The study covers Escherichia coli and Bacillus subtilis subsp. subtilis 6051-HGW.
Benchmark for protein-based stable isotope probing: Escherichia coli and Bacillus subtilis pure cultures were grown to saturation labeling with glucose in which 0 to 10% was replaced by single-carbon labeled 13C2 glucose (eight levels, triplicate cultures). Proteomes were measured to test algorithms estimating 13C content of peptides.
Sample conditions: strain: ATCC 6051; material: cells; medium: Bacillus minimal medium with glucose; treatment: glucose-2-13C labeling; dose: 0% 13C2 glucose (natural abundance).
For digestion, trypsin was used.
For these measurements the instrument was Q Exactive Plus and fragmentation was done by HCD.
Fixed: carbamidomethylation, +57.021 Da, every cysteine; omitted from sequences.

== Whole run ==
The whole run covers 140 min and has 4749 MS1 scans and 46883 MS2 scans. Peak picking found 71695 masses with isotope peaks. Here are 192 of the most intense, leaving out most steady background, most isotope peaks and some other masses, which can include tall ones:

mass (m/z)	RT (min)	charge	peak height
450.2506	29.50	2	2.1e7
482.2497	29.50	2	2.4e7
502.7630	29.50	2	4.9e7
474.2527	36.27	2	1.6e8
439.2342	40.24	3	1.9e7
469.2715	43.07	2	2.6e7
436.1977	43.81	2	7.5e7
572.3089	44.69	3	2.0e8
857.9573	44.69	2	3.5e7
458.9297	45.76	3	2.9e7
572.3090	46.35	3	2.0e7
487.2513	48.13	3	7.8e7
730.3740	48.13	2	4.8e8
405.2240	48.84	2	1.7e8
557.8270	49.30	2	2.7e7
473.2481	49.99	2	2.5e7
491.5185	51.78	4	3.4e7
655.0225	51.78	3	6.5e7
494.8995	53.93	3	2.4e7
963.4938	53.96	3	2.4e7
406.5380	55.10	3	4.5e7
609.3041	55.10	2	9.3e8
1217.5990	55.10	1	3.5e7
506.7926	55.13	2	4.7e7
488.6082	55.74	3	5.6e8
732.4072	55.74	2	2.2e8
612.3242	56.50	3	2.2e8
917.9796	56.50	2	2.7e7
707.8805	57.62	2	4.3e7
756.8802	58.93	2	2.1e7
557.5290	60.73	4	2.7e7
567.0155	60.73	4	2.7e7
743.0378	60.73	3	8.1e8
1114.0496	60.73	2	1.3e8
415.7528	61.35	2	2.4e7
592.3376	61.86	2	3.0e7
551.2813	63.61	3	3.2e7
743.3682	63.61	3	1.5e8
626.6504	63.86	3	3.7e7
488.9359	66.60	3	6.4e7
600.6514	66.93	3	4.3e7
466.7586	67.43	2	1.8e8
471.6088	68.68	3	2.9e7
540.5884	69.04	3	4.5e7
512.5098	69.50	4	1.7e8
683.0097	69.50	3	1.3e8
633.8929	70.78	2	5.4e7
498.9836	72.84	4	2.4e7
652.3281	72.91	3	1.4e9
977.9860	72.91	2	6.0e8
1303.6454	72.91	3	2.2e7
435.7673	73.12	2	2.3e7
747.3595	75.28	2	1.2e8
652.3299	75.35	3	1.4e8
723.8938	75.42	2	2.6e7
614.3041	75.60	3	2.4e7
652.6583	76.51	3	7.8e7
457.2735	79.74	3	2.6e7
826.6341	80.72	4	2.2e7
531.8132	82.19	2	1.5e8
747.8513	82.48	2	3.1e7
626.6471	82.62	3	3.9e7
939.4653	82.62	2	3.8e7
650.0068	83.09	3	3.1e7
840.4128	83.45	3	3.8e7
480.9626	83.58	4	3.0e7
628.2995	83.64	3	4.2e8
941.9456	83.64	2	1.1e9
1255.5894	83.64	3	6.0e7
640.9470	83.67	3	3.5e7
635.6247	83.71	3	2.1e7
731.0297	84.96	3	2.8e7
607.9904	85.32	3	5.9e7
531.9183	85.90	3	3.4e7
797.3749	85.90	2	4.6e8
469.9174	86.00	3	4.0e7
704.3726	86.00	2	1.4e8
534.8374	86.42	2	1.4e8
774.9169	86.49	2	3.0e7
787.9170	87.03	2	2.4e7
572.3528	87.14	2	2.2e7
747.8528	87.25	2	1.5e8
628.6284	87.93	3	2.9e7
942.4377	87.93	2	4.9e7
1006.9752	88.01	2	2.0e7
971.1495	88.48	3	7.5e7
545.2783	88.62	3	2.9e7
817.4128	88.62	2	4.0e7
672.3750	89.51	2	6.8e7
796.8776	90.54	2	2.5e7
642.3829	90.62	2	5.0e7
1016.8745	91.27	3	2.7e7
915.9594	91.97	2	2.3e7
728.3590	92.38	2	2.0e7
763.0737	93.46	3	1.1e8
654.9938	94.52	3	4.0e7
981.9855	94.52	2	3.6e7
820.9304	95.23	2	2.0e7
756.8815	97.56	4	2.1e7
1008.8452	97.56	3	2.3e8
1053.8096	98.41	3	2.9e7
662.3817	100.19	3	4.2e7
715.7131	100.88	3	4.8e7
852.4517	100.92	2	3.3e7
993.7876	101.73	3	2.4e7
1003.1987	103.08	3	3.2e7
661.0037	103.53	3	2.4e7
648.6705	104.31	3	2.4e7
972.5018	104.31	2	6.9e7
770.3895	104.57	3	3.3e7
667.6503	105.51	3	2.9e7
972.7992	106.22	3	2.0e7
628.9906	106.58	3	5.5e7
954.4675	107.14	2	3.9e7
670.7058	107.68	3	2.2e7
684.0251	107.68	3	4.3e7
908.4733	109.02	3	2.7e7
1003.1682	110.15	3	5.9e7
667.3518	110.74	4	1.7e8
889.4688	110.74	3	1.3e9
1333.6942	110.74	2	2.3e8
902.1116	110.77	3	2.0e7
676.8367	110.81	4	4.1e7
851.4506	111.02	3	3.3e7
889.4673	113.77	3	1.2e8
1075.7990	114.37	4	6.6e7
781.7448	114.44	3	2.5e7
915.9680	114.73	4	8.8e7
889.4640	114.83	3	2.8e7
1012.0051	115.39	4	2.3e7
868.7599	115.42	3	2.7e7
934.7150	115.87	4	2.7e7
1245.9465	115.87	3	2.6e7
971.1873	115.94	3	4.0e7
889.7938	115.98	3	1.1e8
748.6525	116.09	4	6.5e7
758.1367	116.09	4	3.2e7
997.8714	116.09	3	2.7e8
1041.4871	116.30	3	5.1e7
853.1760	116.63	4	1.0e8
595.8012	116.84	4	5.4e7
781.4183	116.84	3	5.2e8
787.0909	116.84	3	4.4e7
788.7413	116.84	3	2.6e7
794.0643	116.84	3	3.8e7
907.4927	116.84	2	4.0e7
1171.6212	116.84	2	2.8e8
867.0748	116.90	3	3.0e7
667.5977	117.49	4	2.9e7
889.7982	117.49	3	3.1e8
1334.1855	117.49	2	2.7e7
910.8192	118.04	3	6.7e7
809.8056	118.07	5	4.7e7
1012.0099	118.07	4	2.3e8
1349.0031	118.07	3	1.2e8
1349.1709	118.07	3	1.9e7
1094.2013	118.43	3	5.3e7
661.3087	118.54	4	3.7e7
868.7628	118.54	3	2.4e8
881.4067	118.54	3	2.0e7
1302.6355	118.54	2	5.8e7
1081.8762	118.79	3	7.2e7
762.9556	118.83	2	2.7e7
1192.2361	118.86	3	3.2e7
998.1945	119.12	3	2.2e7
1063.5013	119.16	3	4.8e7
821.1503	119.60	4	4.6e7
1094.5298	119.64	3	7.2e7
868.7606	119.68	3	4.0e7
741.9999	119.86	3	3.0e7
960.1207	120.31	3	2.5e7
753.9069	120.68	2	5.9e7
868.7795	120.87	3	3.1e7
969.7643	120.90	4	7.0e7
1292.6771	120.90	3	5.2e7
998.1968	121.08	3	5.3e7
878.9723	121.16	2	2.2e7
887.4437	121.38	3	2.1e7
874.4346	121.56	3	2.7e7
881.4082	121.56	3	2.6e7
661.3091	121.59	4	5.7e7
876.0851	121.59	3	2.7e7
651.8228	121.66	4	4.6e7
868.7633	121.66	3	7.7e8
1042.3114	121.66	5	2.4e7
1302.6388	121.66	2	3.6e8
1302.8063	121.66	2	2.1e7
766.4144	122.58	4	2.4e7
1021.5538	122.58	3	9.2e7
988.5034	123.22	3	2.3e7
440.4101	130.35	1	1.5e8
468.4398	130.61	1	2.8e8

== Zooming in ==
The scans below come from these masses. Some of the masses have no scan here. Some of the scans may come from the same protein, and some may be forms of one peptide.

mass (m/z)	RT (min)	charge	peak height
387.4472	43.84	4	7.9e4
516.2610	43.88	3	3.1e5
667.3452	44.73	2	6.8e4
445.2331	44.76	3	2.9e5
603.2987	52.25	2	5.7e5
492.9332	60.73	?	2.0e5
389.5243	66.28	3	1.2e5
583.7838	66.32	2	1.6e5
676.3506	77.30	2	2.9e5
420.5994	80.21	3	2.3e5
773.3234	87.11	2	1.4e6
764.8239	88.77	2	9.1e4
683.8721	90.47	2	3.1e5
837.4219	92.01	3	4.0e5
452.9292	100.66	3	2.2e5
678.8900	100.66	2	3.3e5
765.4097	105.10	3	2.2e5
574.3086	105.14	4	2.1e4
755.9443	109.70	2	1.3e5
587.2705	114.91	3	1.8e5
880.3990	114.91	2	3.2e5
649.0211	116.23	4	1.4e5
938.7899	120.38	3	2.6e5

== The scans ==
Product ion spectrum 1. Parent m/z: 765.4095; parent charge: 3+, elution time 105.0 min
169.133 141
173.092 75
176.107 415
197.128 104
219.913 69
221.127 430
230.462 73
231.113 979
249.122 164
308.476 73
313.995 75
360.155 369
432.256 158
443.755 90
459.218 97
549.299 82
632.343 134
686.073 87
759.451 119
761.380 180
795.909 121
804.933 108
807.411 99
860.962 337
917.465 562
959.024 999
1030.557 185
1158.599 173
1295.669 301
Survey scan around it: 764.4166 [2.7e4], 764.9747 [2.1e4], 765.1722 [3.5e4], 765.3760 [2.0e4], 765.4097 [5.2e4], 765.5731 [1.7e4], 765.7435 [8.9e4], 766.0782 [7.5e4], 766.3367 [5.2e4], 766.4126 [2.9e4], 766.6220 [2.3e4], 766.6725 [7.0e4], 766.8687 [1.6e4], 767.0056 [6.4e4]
Top candidate: FTEPVIQALHQLGVEAELSGR
P(correct): 0.99
Protein: Lipoate-protein ligase LplJ (lplJ, O07608)
Marked peaks: [(169.133, "int PV-CO"), (197.128, "int PV"), (221.127, "a2"), (231.113, "b2-H2O"), (249.122, "b2"), (360.155, "b3-H2O"), (432.256, "y4"), (632.343, "y6"), (761.380, "y7"), (795.909, "y15-NH3^2"), (860.962, "y16^2"), (917.465, "y9"), (959.024, "y18^2"), (1030.557, "y10"), (1158.599, "y11"), (1295.669, "y12")]

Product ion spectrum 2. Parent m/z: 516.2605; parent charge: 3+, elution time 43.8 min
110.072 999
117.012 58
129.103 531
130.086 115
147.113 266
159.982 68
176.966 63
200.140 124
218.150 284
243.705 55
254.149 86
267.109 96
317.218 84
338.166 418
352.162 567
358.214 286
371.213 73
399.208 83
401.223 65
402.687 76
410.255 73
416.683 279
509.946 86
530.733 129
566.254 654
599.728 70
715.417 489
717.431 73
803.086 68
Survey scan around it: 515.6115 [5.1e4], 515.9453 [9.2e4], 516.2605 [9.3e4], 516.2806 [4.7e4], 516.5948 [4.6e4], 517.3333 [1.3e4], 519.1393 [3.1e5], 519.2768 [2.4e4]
Top candidate: HEIEGHEPMAVVAK
P(correct): 0.99
Protein: Bacilliredoxin BrxB (brxB, P54534)
Marked peaks: [(110.072, "H immonium"), (129.103, "y1-H2O"), (130.086, "y1-NH3"), (147.113, "y1"), (200.140, "y2-H2O"), (218.150, "y2"), (267.109, "b2"), (317.218, "y3"), (352.162, "b6^2"), (358.214, "y7^2"), (399.208, "int PMAV"), (401.223, "int MAVV"), (416.683, "b7^2"), (530.733, "b9^2"), (566.254, "b5"), (715.417, "y7")]

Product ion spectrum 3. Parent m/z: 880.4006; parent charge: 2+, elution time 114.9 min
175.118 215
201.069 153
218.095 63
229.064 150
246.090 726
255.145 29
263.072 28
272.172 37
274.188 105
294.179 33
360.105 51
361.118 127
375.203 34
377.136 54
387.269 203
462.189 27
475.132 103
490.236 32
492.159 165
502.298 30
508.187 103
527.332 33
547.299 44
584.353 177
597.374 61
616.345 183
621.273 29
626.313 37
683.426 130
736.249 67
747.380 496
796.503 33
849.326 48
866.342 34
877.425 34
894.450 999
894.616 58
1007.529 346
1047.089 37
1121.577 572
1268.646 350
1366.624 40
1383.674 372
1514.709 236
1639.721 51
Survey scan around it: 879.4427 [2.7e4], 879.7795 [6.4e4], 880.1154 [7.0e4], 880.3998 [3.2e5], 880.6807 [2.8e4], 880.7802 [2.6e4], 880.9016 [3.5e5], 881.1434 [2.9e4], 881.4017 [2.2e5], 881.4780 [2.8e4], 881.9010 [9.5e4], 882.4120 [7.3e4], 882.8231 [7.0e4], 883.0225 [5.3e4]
Top candidate: MNMDFNLFMNDIVR
P(correct): 0.99
Protein: Bacilliredoxin BrxB (brxB, P54534)
Marked peaks: [(175.118, "y1"), (218.095, "a2"), (229.064, "b2-NH3"), (246.090, "b2"), (274.188, "y2"), (360.105, "b3-NH3"), (361.118, "int NMD"), (375.203, "int FNL"), (377.136, "b3"), (387.269, "y3"), (475.132, "b4-NH3"), (492.159, "b4"), (502.298, "y4"), (508.187, "int NMDF"), (616.345, "y5"), (626.313, "y10-NH3^2"), (736.249, "b6-NH3"), (747.380, "y6"), (849.326, "b7-NH3"), (877.425, "y7-NH3"), (894.450, "y7"), (1007.529, "y8"), (1121.577, "y9"), (1268.646, "y10"), (1383.674, "y11"), (1514.709, "y12")]

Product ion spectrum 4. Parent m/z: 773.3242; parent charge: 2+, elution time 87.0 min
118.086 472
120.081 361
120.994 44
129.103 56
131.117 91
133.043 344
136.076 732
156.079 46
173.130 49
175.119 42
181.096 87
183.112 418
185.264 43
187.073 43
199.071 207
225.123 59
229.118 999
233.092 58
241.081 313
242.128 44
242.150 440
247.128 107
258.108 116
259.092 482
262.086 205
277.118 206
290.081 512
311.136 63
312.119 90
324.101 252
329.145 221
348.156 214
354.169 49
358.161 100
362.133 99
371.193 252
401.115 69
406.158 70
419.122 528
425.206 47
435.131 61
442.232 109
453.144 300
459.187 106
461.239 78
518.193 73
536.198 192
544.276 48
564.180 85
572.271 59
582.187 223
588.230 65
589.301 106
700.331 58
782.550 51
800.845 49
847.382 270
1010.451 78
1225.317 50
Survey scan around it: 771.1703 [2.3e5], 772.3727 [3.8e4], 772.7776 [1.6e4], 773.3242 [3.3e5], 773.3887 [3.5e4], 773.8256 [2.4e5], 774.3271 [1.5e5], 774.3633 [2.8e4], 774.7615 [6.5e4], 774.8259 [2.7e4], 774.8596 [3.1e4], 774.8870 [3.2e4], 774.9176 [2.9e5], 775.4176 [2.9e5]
Top candidate: LQEAFEEYCEEV
P(correct): 0.99
Protein: Bacilliredoxin BrxB (brxB, P54534)
Marked peaks: [(118.086, "y1"), (120.081, "F immonium"), (133.043, "C(cam) immonium"), (136.076, "Y immonium"), (225.123, "b2-NH3"), (229.118, "y2-H2O"), (241.081, "int EE-H2O"), (242.150, "b2"), (247.128, "y2"), (258.108, "int QE"), (259.092, "int EE"), (262.086, "int CE-CO"), (277.118, "int FE"), (290.081, "int CE"), (311.136, "int QEA-H2O"), (324.101, "int YC"), (329.145, "int QEA"), (348.156, "int EAF"), (354.169, "b3-NH3"), (358.161, "y3-H2O"), (371.193, "b3"), (401.115, "int CEE-H2O"), (406.158, "int FEE"), (419.122, "int CEE"), (425.206, "b4-NH3"), (435.131, "int EYC-H2O"), (442.232, "b4"), (453.144, "int EYC"), (518.193, "y4-H2O"), (536.198, "y4"), (572.271, "b5-NH3"), (582.187, "int EEYC"), (589.301, "b5"), (700.331, "b6-H2O"), (847.382, "b7"), (1010.451, "b8")]

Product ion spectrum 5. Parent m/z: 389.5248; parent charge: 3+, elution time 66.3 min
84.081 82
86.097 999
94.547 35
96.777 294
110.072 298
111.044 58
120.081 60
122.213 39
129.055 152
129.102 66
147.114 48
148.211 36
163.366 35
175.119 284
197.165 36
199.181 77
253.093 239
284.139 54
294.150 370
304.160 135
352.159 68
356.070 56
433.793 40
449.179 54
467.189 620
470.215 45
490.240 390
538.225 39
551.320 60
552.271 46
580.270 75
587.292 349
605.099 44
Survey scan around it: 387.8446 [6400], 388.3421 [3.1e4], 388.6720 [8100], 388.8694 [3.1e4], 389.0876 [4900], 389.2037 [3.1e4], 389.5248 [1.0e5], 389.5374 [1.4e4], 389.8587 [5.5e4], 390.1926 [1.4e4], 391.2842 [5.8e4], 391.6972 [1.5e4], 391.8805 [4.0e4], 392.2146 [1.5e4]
Top candidate: HDVDLPWER
P(correct): 0.99
Protein: S-adenosylmethionine synthase (metK, P54419)
Marked peaks: [(86.097, "L/I immonium"), (110.072, "H immonium"), (175.119, "y1"), (253.093, "b2"), (284.139, "int PW"), (294.150, "y4^2"), (304.160, "y2"), (352.159, "b3"), (449.179, "b4-H2O"), (467.189, "b4"), (490.240, "y3"), (580.270, "b5"), (587.292, "y4")]

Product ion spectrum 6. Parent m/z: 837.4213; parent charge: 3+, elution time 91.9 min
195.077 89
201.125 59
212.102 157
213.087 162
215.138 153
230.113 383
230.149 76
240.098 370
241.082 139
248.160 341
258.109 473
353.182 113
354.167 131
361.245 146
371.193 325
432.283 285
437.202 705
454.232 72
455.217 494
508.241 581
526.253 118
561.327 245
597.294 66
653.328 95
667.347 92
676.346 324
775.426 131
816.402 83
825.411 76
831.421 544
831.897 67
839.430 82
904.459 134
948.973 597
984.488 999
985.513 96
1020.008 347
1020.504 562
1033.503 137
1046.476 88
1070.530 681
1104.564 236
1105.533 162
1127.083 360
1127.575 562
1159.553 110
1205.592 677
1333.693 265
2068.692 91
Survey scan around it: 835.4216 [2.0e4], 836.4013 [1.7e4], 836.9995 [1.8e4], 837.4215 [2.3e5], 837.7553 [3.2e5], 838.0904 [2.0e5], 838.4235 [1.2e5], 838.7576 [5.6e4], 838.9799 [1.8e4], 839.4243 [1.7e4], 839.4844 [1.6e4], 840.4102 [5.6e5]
Top candidate: QEITAAGYTELKTAEEVDEALTK
P(correct): 0.99
Protein: Bacilliredoxin BrxB (brxB, P54534)
Marked peaks: [(215.138, "int IT"), (230.113, "a2"), (230.149, "y2-H2O"), (240.098, "b2-H2O"), (241.082, "b2-NH3"), (248.160, "y2"), (258.109, "b2"), (353.182, "b3-H2O"), (354.167, "b3-NH3"), (361.245, "y3"), (371.193, "b3"), (432.283, "y4"), (454.232, "b4-H2O"), (455.217, "b4-NH3"), (526.253, "b5-NH3"), (561.327, "y5"), (597.294, "b6-NH3"), (653.328, "b12^2"), (667.347, "y12^2"), (676.346, "y6"), (775.426, "y7"), (816.402, "b8-H2O"), (831.421, "precursor-H2O^3"), (904.459, "y8"), (948.973, "y17^2"), (984.488, "y18^2"), (1020.008, "y19^2"), (1020.504, "y19^2+i"), (1033.503, "y9"), (1046.476, "b10-H2O"), (1070.530, "y20^2"), (1104.564, "y10"), (1127.083, "y21^2"), (1127.575, "y21^2+i"), (1159.553, "b11-H2O"), (1205.592, "y11"), (1333.693, "y12")]

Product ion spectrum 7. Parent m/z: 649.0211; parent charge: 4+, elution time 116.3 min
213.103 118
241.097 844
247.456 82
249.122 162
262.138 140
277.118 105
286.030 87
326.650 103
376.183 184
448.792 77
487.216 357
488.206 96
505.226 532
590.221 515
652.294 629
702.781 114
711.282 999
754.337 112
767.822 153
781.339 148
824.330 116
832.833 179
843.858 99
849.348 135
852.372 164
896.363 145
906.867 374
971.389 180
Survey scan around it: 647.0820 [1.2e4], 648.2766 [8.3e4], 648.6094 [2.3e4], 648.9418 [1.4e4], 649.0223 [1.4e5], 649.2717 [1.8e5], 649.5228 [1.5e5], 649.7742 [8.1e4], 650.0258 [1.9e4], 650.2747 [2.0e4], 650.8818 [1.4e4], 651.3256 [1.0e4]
Top candidate: no confident match

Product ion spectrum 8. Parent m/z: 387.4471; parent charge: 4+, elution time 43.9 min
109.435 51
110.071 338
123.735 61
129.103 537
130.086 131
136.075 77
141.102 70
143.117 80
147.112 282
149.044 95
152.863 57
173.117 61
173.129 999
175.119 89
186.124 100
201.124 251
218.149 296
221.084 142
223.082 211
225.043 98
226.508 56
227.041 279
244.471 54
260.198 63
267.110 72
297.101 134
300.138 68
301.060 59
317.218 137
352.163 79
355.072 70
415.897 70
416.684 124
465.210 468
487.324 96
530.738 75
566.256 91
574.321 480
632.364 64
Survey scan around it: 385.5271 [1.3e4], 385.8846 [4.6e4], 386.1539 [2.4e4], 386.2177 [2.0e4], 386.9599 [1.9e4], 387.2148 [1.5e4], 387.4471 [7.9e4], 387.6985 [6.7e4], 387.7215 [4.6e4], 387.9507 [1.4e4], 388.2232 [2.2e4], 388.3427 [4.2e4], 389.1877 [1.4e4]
The same neutral mass as scan 2, at another charge and at about the same time. Shared peaks include scan 2's b2, b5, b6^2, b7^2, b9^2, y1, y2 and y3.
Top candidate: HEIEGHEPMAVVAK
P(correct): 0.99
Protein: Bacilliredoxin BrxB (brxB, P54534)
Marked peaks: [(110.071, "H immonium"), (129.103, "y1-H2O"), (130.086, "y1-NH3"), (147.112, "y1"), (201.124, "y2-NH3"), (218.149, "y2"), (267.110, "b2"), (300.138, "int PMA"), (317.218, "y3"), (352.163, "b6^2"), (416.684, "b7^2"), (465.210, "b8^2"), (487.324, "y5"), (530.738, "b9^2"), (566.256, "b5")]

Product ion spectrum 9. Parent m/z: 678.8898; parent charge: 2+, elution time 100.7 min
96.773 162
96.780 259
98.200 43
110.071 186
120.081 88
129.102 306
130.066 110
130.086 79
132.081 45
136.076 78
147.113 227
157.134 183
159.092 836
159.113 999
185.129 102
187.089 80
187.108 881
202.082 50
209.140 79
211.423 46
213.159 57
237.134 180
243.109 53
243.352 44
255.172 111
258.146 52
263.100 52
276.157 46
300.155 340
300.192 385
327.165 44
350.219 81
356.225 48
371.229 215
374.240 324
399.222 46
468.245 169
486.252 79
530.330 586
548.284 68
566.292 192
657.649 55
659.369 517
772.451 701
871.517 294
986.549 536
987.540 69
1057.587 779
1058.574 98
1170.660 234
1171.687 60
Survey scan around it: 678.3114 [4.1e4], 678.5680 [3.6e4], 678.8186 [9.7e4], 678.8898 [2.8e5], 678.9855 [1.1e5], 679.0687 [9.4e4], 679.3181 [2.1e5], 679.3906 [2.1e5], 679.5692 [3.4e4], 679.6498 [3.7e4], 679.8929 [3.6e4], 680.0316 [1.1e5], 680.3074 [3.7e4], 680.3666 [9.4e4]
Top candidate: SVIADVLEGVNLK
P(correct): 0.99
Protein: Lipoate-protein ligase LplJ (lplJ, O07608)
Marked peaks: [(129.102, "y1-H2O"), (130.086, "y1-NH3"), (147.113, "y1"), (157.134, "int IA-CO"), (159.113, "a2"), (185.129, "int IA"), (187.108, "b2"), (213.159, "int VI"), (300.155, "int IAD"), (300.192, "b3"), (371.229, "b4"), (374.240, "y3"), (399.222, "int VIAD"), (468.245, "b5-H2O"), (486.252, "b5"), (530.330, "y5"), (659.369, "y6"), (772.451, "y7"), (871.517, "y8"), (986.549, "y9"), (1057.587, "y10"), (1170.660, "y11")]

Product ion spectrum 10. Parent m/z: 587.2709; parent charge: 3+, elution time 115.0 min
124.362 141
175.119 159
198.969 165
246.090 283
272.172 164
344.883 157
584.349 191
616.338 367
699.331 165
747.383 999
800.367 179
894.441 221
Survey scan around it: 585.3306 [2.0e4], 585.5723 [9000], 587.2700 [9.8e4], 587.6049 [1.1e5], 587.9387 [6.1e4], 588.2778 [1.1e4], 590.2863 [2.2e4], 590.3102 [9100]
Same neutral mass as scan 3, in a different charge state and at about the same time. Recurring here: scan 3's b2, y1, y5, y6 and y7.
Top candidate: MNMDFNLFMNDIVR
P(correct): 0.90
Protein: Bacilliredoxin BrxB (brxB, P54534)
Marked peaks: [(175.119, "y1"), (246.090, "b2"), (616.338, "y5"), (747.383, "y6"), (894.441, "y7")]

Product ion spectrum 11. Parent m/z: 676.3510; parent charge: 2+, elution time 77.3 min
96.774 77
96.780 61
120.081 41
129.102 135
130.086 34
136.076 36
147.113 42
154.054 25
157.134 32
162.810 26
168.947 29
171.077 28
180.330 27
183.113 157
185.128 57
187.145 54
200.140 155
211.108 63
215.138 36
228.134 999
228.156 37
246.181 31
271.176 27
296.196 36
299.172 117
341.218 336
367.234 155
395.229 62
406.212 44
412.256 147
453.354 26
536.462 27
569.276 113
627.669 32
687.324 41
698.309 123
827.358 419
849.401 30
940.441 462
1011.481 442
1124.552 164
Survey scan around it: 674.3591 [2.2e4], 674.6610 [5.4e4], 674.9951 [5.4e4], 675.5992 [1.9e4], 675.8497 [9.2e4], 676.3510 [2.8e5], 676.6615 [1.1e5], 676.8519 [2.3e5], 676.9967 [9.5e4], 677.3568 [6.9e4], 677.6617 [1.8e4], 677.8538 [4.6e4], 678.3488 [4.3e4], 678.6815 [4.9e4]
Top candidate: INLAIEEYCVK
P(correct): 0.99
Protein: Lipoate-protein ligase LplJ (lplJ, O07608)
Marked peaks: [(129.102, "y1-H2O"), (130.086, "y1-NH3"), (136.076, "Y immonium"), (147.113, "y1"), (157.134, "int LA-CO"), (185.128, "int LA"), (200.140, "a2"), (211.108, "b2-NH3"), (228.134, "b2"), (246.181, "y2"), (299.172, "int NLA"), (341.218, "b3"), (395.229, "b4-NH3"), (406.212, "y3"), (412.256, "b4"), (569.276, "y4"), (827.358, "y6"), (940.441, "y7"), (1011.481, "y8")]

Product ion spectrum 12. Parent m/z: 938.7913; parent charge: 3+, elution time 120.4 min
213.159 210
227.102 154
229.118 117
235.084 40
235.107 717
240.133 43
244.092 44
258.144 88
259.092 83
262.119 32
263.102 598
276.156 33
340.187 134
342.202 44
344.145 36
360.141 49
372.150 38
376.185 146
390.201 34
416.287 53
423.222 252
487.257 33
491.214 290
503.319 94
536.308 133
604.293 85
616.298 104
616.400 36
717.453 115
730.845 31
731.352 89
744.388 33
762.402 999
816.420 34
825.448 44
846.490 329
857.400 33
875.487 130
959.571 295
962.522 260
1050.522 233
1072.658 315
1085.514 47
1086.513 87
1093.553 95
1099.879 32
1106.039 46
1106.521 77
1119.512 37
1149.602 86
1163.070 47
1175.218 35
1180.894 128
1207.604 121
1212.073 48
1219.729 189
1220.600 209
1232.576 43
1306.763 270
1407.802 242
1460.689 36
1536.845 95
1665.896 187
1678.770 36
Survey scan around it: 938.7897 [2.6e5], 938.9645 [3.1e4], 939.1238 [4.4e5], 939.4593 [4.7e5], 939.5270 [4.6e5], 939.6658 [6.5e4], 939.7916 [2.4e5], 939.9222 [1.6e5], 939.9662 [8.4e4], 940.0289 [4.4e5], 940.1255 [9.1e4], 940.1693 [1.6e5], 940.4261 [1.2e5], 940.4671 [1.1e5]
Top candidate: DFIDIDQQIEKDFNMSIPEIFEK
P(correct): 0.99
Protein: Shikimate kinase (aroK, P37944)
Marked peaks: [(227.102, "int PE"), (229.118, "int ID"), (235.107, "a2"), (244.092, "int DQ"), (258.144, "y2-H2O"), (262.119, "int FN"), (263.102, "b2"), (276.156, "y2"), (340.187, "int IPE"), (342.202, "int IDI"), (344.145, "int DID"), (372.150, "int DQQ"), (376.185, "b3"), (390.201, "int EIF"), (423.222, "y3"), (487.257, "int PEIF"), (491.214, "b4"), (536.308, "y4"), (604.293, "b5"), (616.298, "int PEIFE"), (730.845, "b12^2"), (744.388, "y6-H2O"), (762.402, "y6"), (875.487, "y7"), (962.522, "y8"), (1093.553, "y9"), (1106.039, "y18^2"), (1207.604, "y10"), (1460.689, "b12")]

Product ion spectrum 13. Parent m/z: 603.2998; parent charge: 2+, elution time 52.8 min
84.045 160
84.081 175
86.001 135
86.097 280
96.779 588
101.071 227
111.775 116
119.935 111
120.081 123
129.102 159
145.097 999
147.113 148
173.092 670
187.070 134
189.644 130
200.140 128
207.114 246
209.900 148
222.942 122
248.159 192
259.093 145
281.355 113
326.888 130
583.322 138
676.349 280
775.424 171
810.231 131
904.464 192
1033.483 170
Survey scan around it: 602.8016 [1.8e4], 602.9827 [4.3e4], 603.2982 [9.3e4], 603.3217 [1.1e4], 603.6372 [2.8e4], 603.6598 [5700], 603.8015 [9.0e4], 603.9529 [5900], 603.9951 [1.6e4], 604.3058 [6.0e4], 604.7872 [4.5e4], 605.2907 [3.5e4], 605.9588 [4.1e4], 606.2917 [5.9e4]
Relative to scan 6, this peptide measures about 1304.66 Da lighter. The peaks in common include that scan's y2, y6, y7 and y8.
Top candidate: TAEEVDEALTK
P(correct): 0.99
Protein: Bacilliredoxin BrxB (brxB, P54534)
Marked peaks: [(84.045, "E-H2O immonium"), (84.081, "K-NH3 immonium"), (86.097, "L/I immonium"), (129.102, "y1-H2O"), (145.097, "a2"), (147.113, "y1"), (173.092, "b2"), (248.159, "y2"), (259.093, "int EE"), (676.349, "y6"), (775.424, "y7"), (904.464, "y8")]

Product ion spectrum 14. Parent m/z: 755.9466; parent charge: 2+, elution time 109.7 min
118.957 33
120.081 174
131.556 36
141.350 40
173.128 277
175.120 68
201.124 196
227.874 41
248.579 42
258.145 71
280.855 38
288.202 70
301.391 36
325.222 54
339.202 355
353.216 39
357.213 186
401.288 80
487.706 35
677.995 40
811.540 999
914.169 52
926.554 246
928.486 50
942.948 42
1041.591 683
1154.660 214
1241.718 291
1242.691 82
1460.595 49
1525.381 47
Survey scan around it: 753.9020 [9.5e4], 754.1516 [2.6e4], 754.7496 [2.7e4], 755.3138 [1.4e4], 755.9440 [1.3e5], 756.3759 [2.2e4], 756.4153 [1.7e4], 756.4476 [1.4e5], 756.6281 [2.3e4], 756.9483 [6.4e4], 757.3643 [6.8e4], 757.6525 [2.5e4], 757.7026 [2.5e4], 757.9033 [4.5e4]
Top candidate: VGLSIDDPSLLLLR
P(correct): 0.99
Protein: Phage-like element PBSX protein XkdK (xkdK, P54331)
Marked peaks: [(173.128, "int LS-CO"), (175.120, "y1"), (201.124, "int LS"), (258.145, "int GLS"), (288.202, "y2"), (339.202, "b4-H2O"), (357.213, "b4"), (401.288, "y3"), (811.540, "y7"), (926.554, "y8"), (1041.591, "y9"), (1154.660, "y10"), (1241.718, "y11")]

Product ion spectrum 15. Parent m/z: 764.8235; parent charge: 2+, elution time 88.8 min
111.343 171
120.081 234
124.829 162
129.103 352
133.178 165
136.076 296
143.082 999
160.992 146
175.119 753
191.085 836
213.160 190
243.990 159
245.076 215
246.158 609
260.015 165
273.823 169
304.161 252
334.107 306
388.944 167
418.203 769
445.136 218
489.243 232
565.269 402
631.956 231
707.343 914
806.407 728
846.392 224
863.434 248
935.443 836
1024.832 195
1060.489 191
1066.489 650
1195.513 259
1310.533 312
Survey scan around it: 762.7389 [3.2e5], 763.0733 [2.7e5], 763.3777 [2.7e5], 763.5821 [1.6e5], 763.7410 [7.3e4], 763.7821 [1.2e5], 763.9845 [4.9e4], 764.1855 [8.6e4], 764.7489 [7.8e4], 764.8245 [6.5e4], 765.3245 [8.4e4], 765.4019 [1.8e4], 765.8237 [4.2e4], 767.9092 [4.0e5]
Top candidate: SMDEMEQLFNER
P(correct): 0.99
Protein: Shikimate kinase (aroK, P37944)
Marked peaks: [(120.081, "F immonium"), (175.119, "y1"), (191.085, "a2"), (245.076, "int DE"), (304.161, "y2"), (334.107, "b3"), (418.203, "y3"), (445.136, "b4-H2O"), (565.269, "y4"), (806.407, "y6"), (935.443, "y7"), (1066.489, "y8")]

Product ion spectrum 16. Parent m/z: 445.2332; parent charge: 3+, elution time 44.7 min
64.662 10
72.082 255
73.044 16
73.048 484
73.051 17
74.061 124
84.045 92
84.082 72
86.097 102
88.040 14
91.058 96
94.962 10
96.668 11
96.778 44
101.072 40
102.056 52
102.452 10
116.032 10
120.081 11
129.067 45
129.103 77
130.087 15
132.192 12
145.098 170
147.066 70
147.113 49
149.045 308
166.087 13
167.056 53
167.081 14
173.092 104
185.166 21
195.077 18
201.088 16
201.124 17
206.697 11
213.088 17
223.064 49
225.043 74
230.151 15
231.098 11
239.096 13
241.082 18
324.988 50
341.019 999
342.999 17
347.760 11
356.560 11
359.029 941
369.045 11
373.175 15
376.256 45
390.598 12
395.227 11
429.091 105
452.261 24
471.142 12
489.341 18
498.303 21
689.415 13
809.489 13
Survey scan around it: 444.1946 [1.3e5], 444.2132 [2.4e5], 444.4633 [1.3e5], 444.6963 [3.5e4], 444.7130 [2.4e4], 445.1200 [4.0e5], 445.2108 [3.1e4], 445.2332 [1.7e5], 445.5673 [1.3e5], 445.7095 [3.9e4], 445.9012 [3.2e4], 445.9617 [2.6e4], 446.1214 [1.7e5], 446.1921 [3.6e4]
Against scan 13, this peptide measures about 128.09 Da heavier. Shared peaks include that scan's b2 and y1. Moved by the same mass: scan 13's y2 to 376.256 (y3 here).
Top candidate: TAEEVDEALTKK
P(correct): 0.99
Protein: Bacilliredoxin BrxB (brxB, P54534)
Marked peaks: [(72.082, "V immonium"), (74.061, "y1^2"), (84.045, "E-H2O immonium"), (84.082, "K-NH3 immonium"), (86.097, "L/I immonium"), (88.040, "D immonium"), (102.056, "E immonium"), (129.103, "y1-H2O"), (130.087, "y1-NH3"), (145.098, "a2"), (147.113, "y1"), (173.092, "b2"), (376.256, "y3"), (452.261, "y8^2"), (489.341, "y4"), (689.415, "y6")]

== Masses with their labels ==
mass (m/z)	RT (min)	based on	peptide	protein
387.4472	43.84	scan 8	HEIEGHEPMAVVAK	brxB
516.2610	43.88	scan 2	HEIEGHEPMAVVAK	brxB
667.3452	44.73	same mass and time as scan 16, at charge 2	TAEEVDEALTKK	brxB
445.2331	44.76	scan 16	TAEEVDEALTKK	brxB
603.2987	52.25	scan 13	TAEEVDEALTK	brxB
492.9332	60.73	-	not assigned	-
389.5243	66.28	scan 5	HDVDLPWER	metK
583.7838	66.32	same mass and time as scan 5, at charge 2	HDVDLPWER	metK
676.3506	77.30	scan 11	INLAIEEYCVK	lplJ
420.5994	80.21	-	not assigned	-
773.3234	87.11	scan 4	LQEAFEEYCEEV	brxB
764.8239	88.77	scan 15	SMDEMEQLFNER	aroK
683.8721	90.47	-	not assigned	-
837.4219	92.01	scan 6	QEITAAGYTELKTAEEVDEALTK	brxB
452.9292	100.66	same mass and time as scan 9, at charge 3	SVIADVLEGVNLK	lplJ
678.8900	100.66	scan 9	SVIADVLEGVNLK	lplJ
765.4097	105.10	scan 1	FTEPVIQALHQLGVEAELSGR	lplJ
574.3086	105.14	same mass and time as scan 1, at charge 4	FTEPVIQALHQLGVEAELSGR	lplJ
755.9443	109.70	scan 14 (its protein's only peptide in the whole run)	VGLSIDDPSLLLLR	xkdK (rests on one peptide)
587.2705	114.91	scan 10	MNMDFNLFMNDIVR	brxB
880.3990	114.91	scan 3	MNMDFNLFMNDIVR	brxB
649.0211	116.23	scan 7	not assigned	-
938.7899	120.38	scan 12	DFIDIDQQIEKDFNMSIPEIFEK	aroK

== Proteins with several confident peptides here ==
- Scans 1, 9 and 11: 3 peptides of Lipoate-protein ligase LplJ (lplJ, O07608). These scans cover residues 14-24, 102-122 and 303-315 of its 331 residues.
- Scans 2, 3, 4, 6, 8, 10, 13 and 16: 6 peptides of Bacilliredoxin BrxB (brxB, P54534). These scans cover residues 1-14, 18-41 and 120-145 of its 145 residues.
- Scans 12 and 15: 2 peptides of Shikimate kinase (aroK, P37944). These scans cover residues 38-60 and 136-147 of its 186 residues.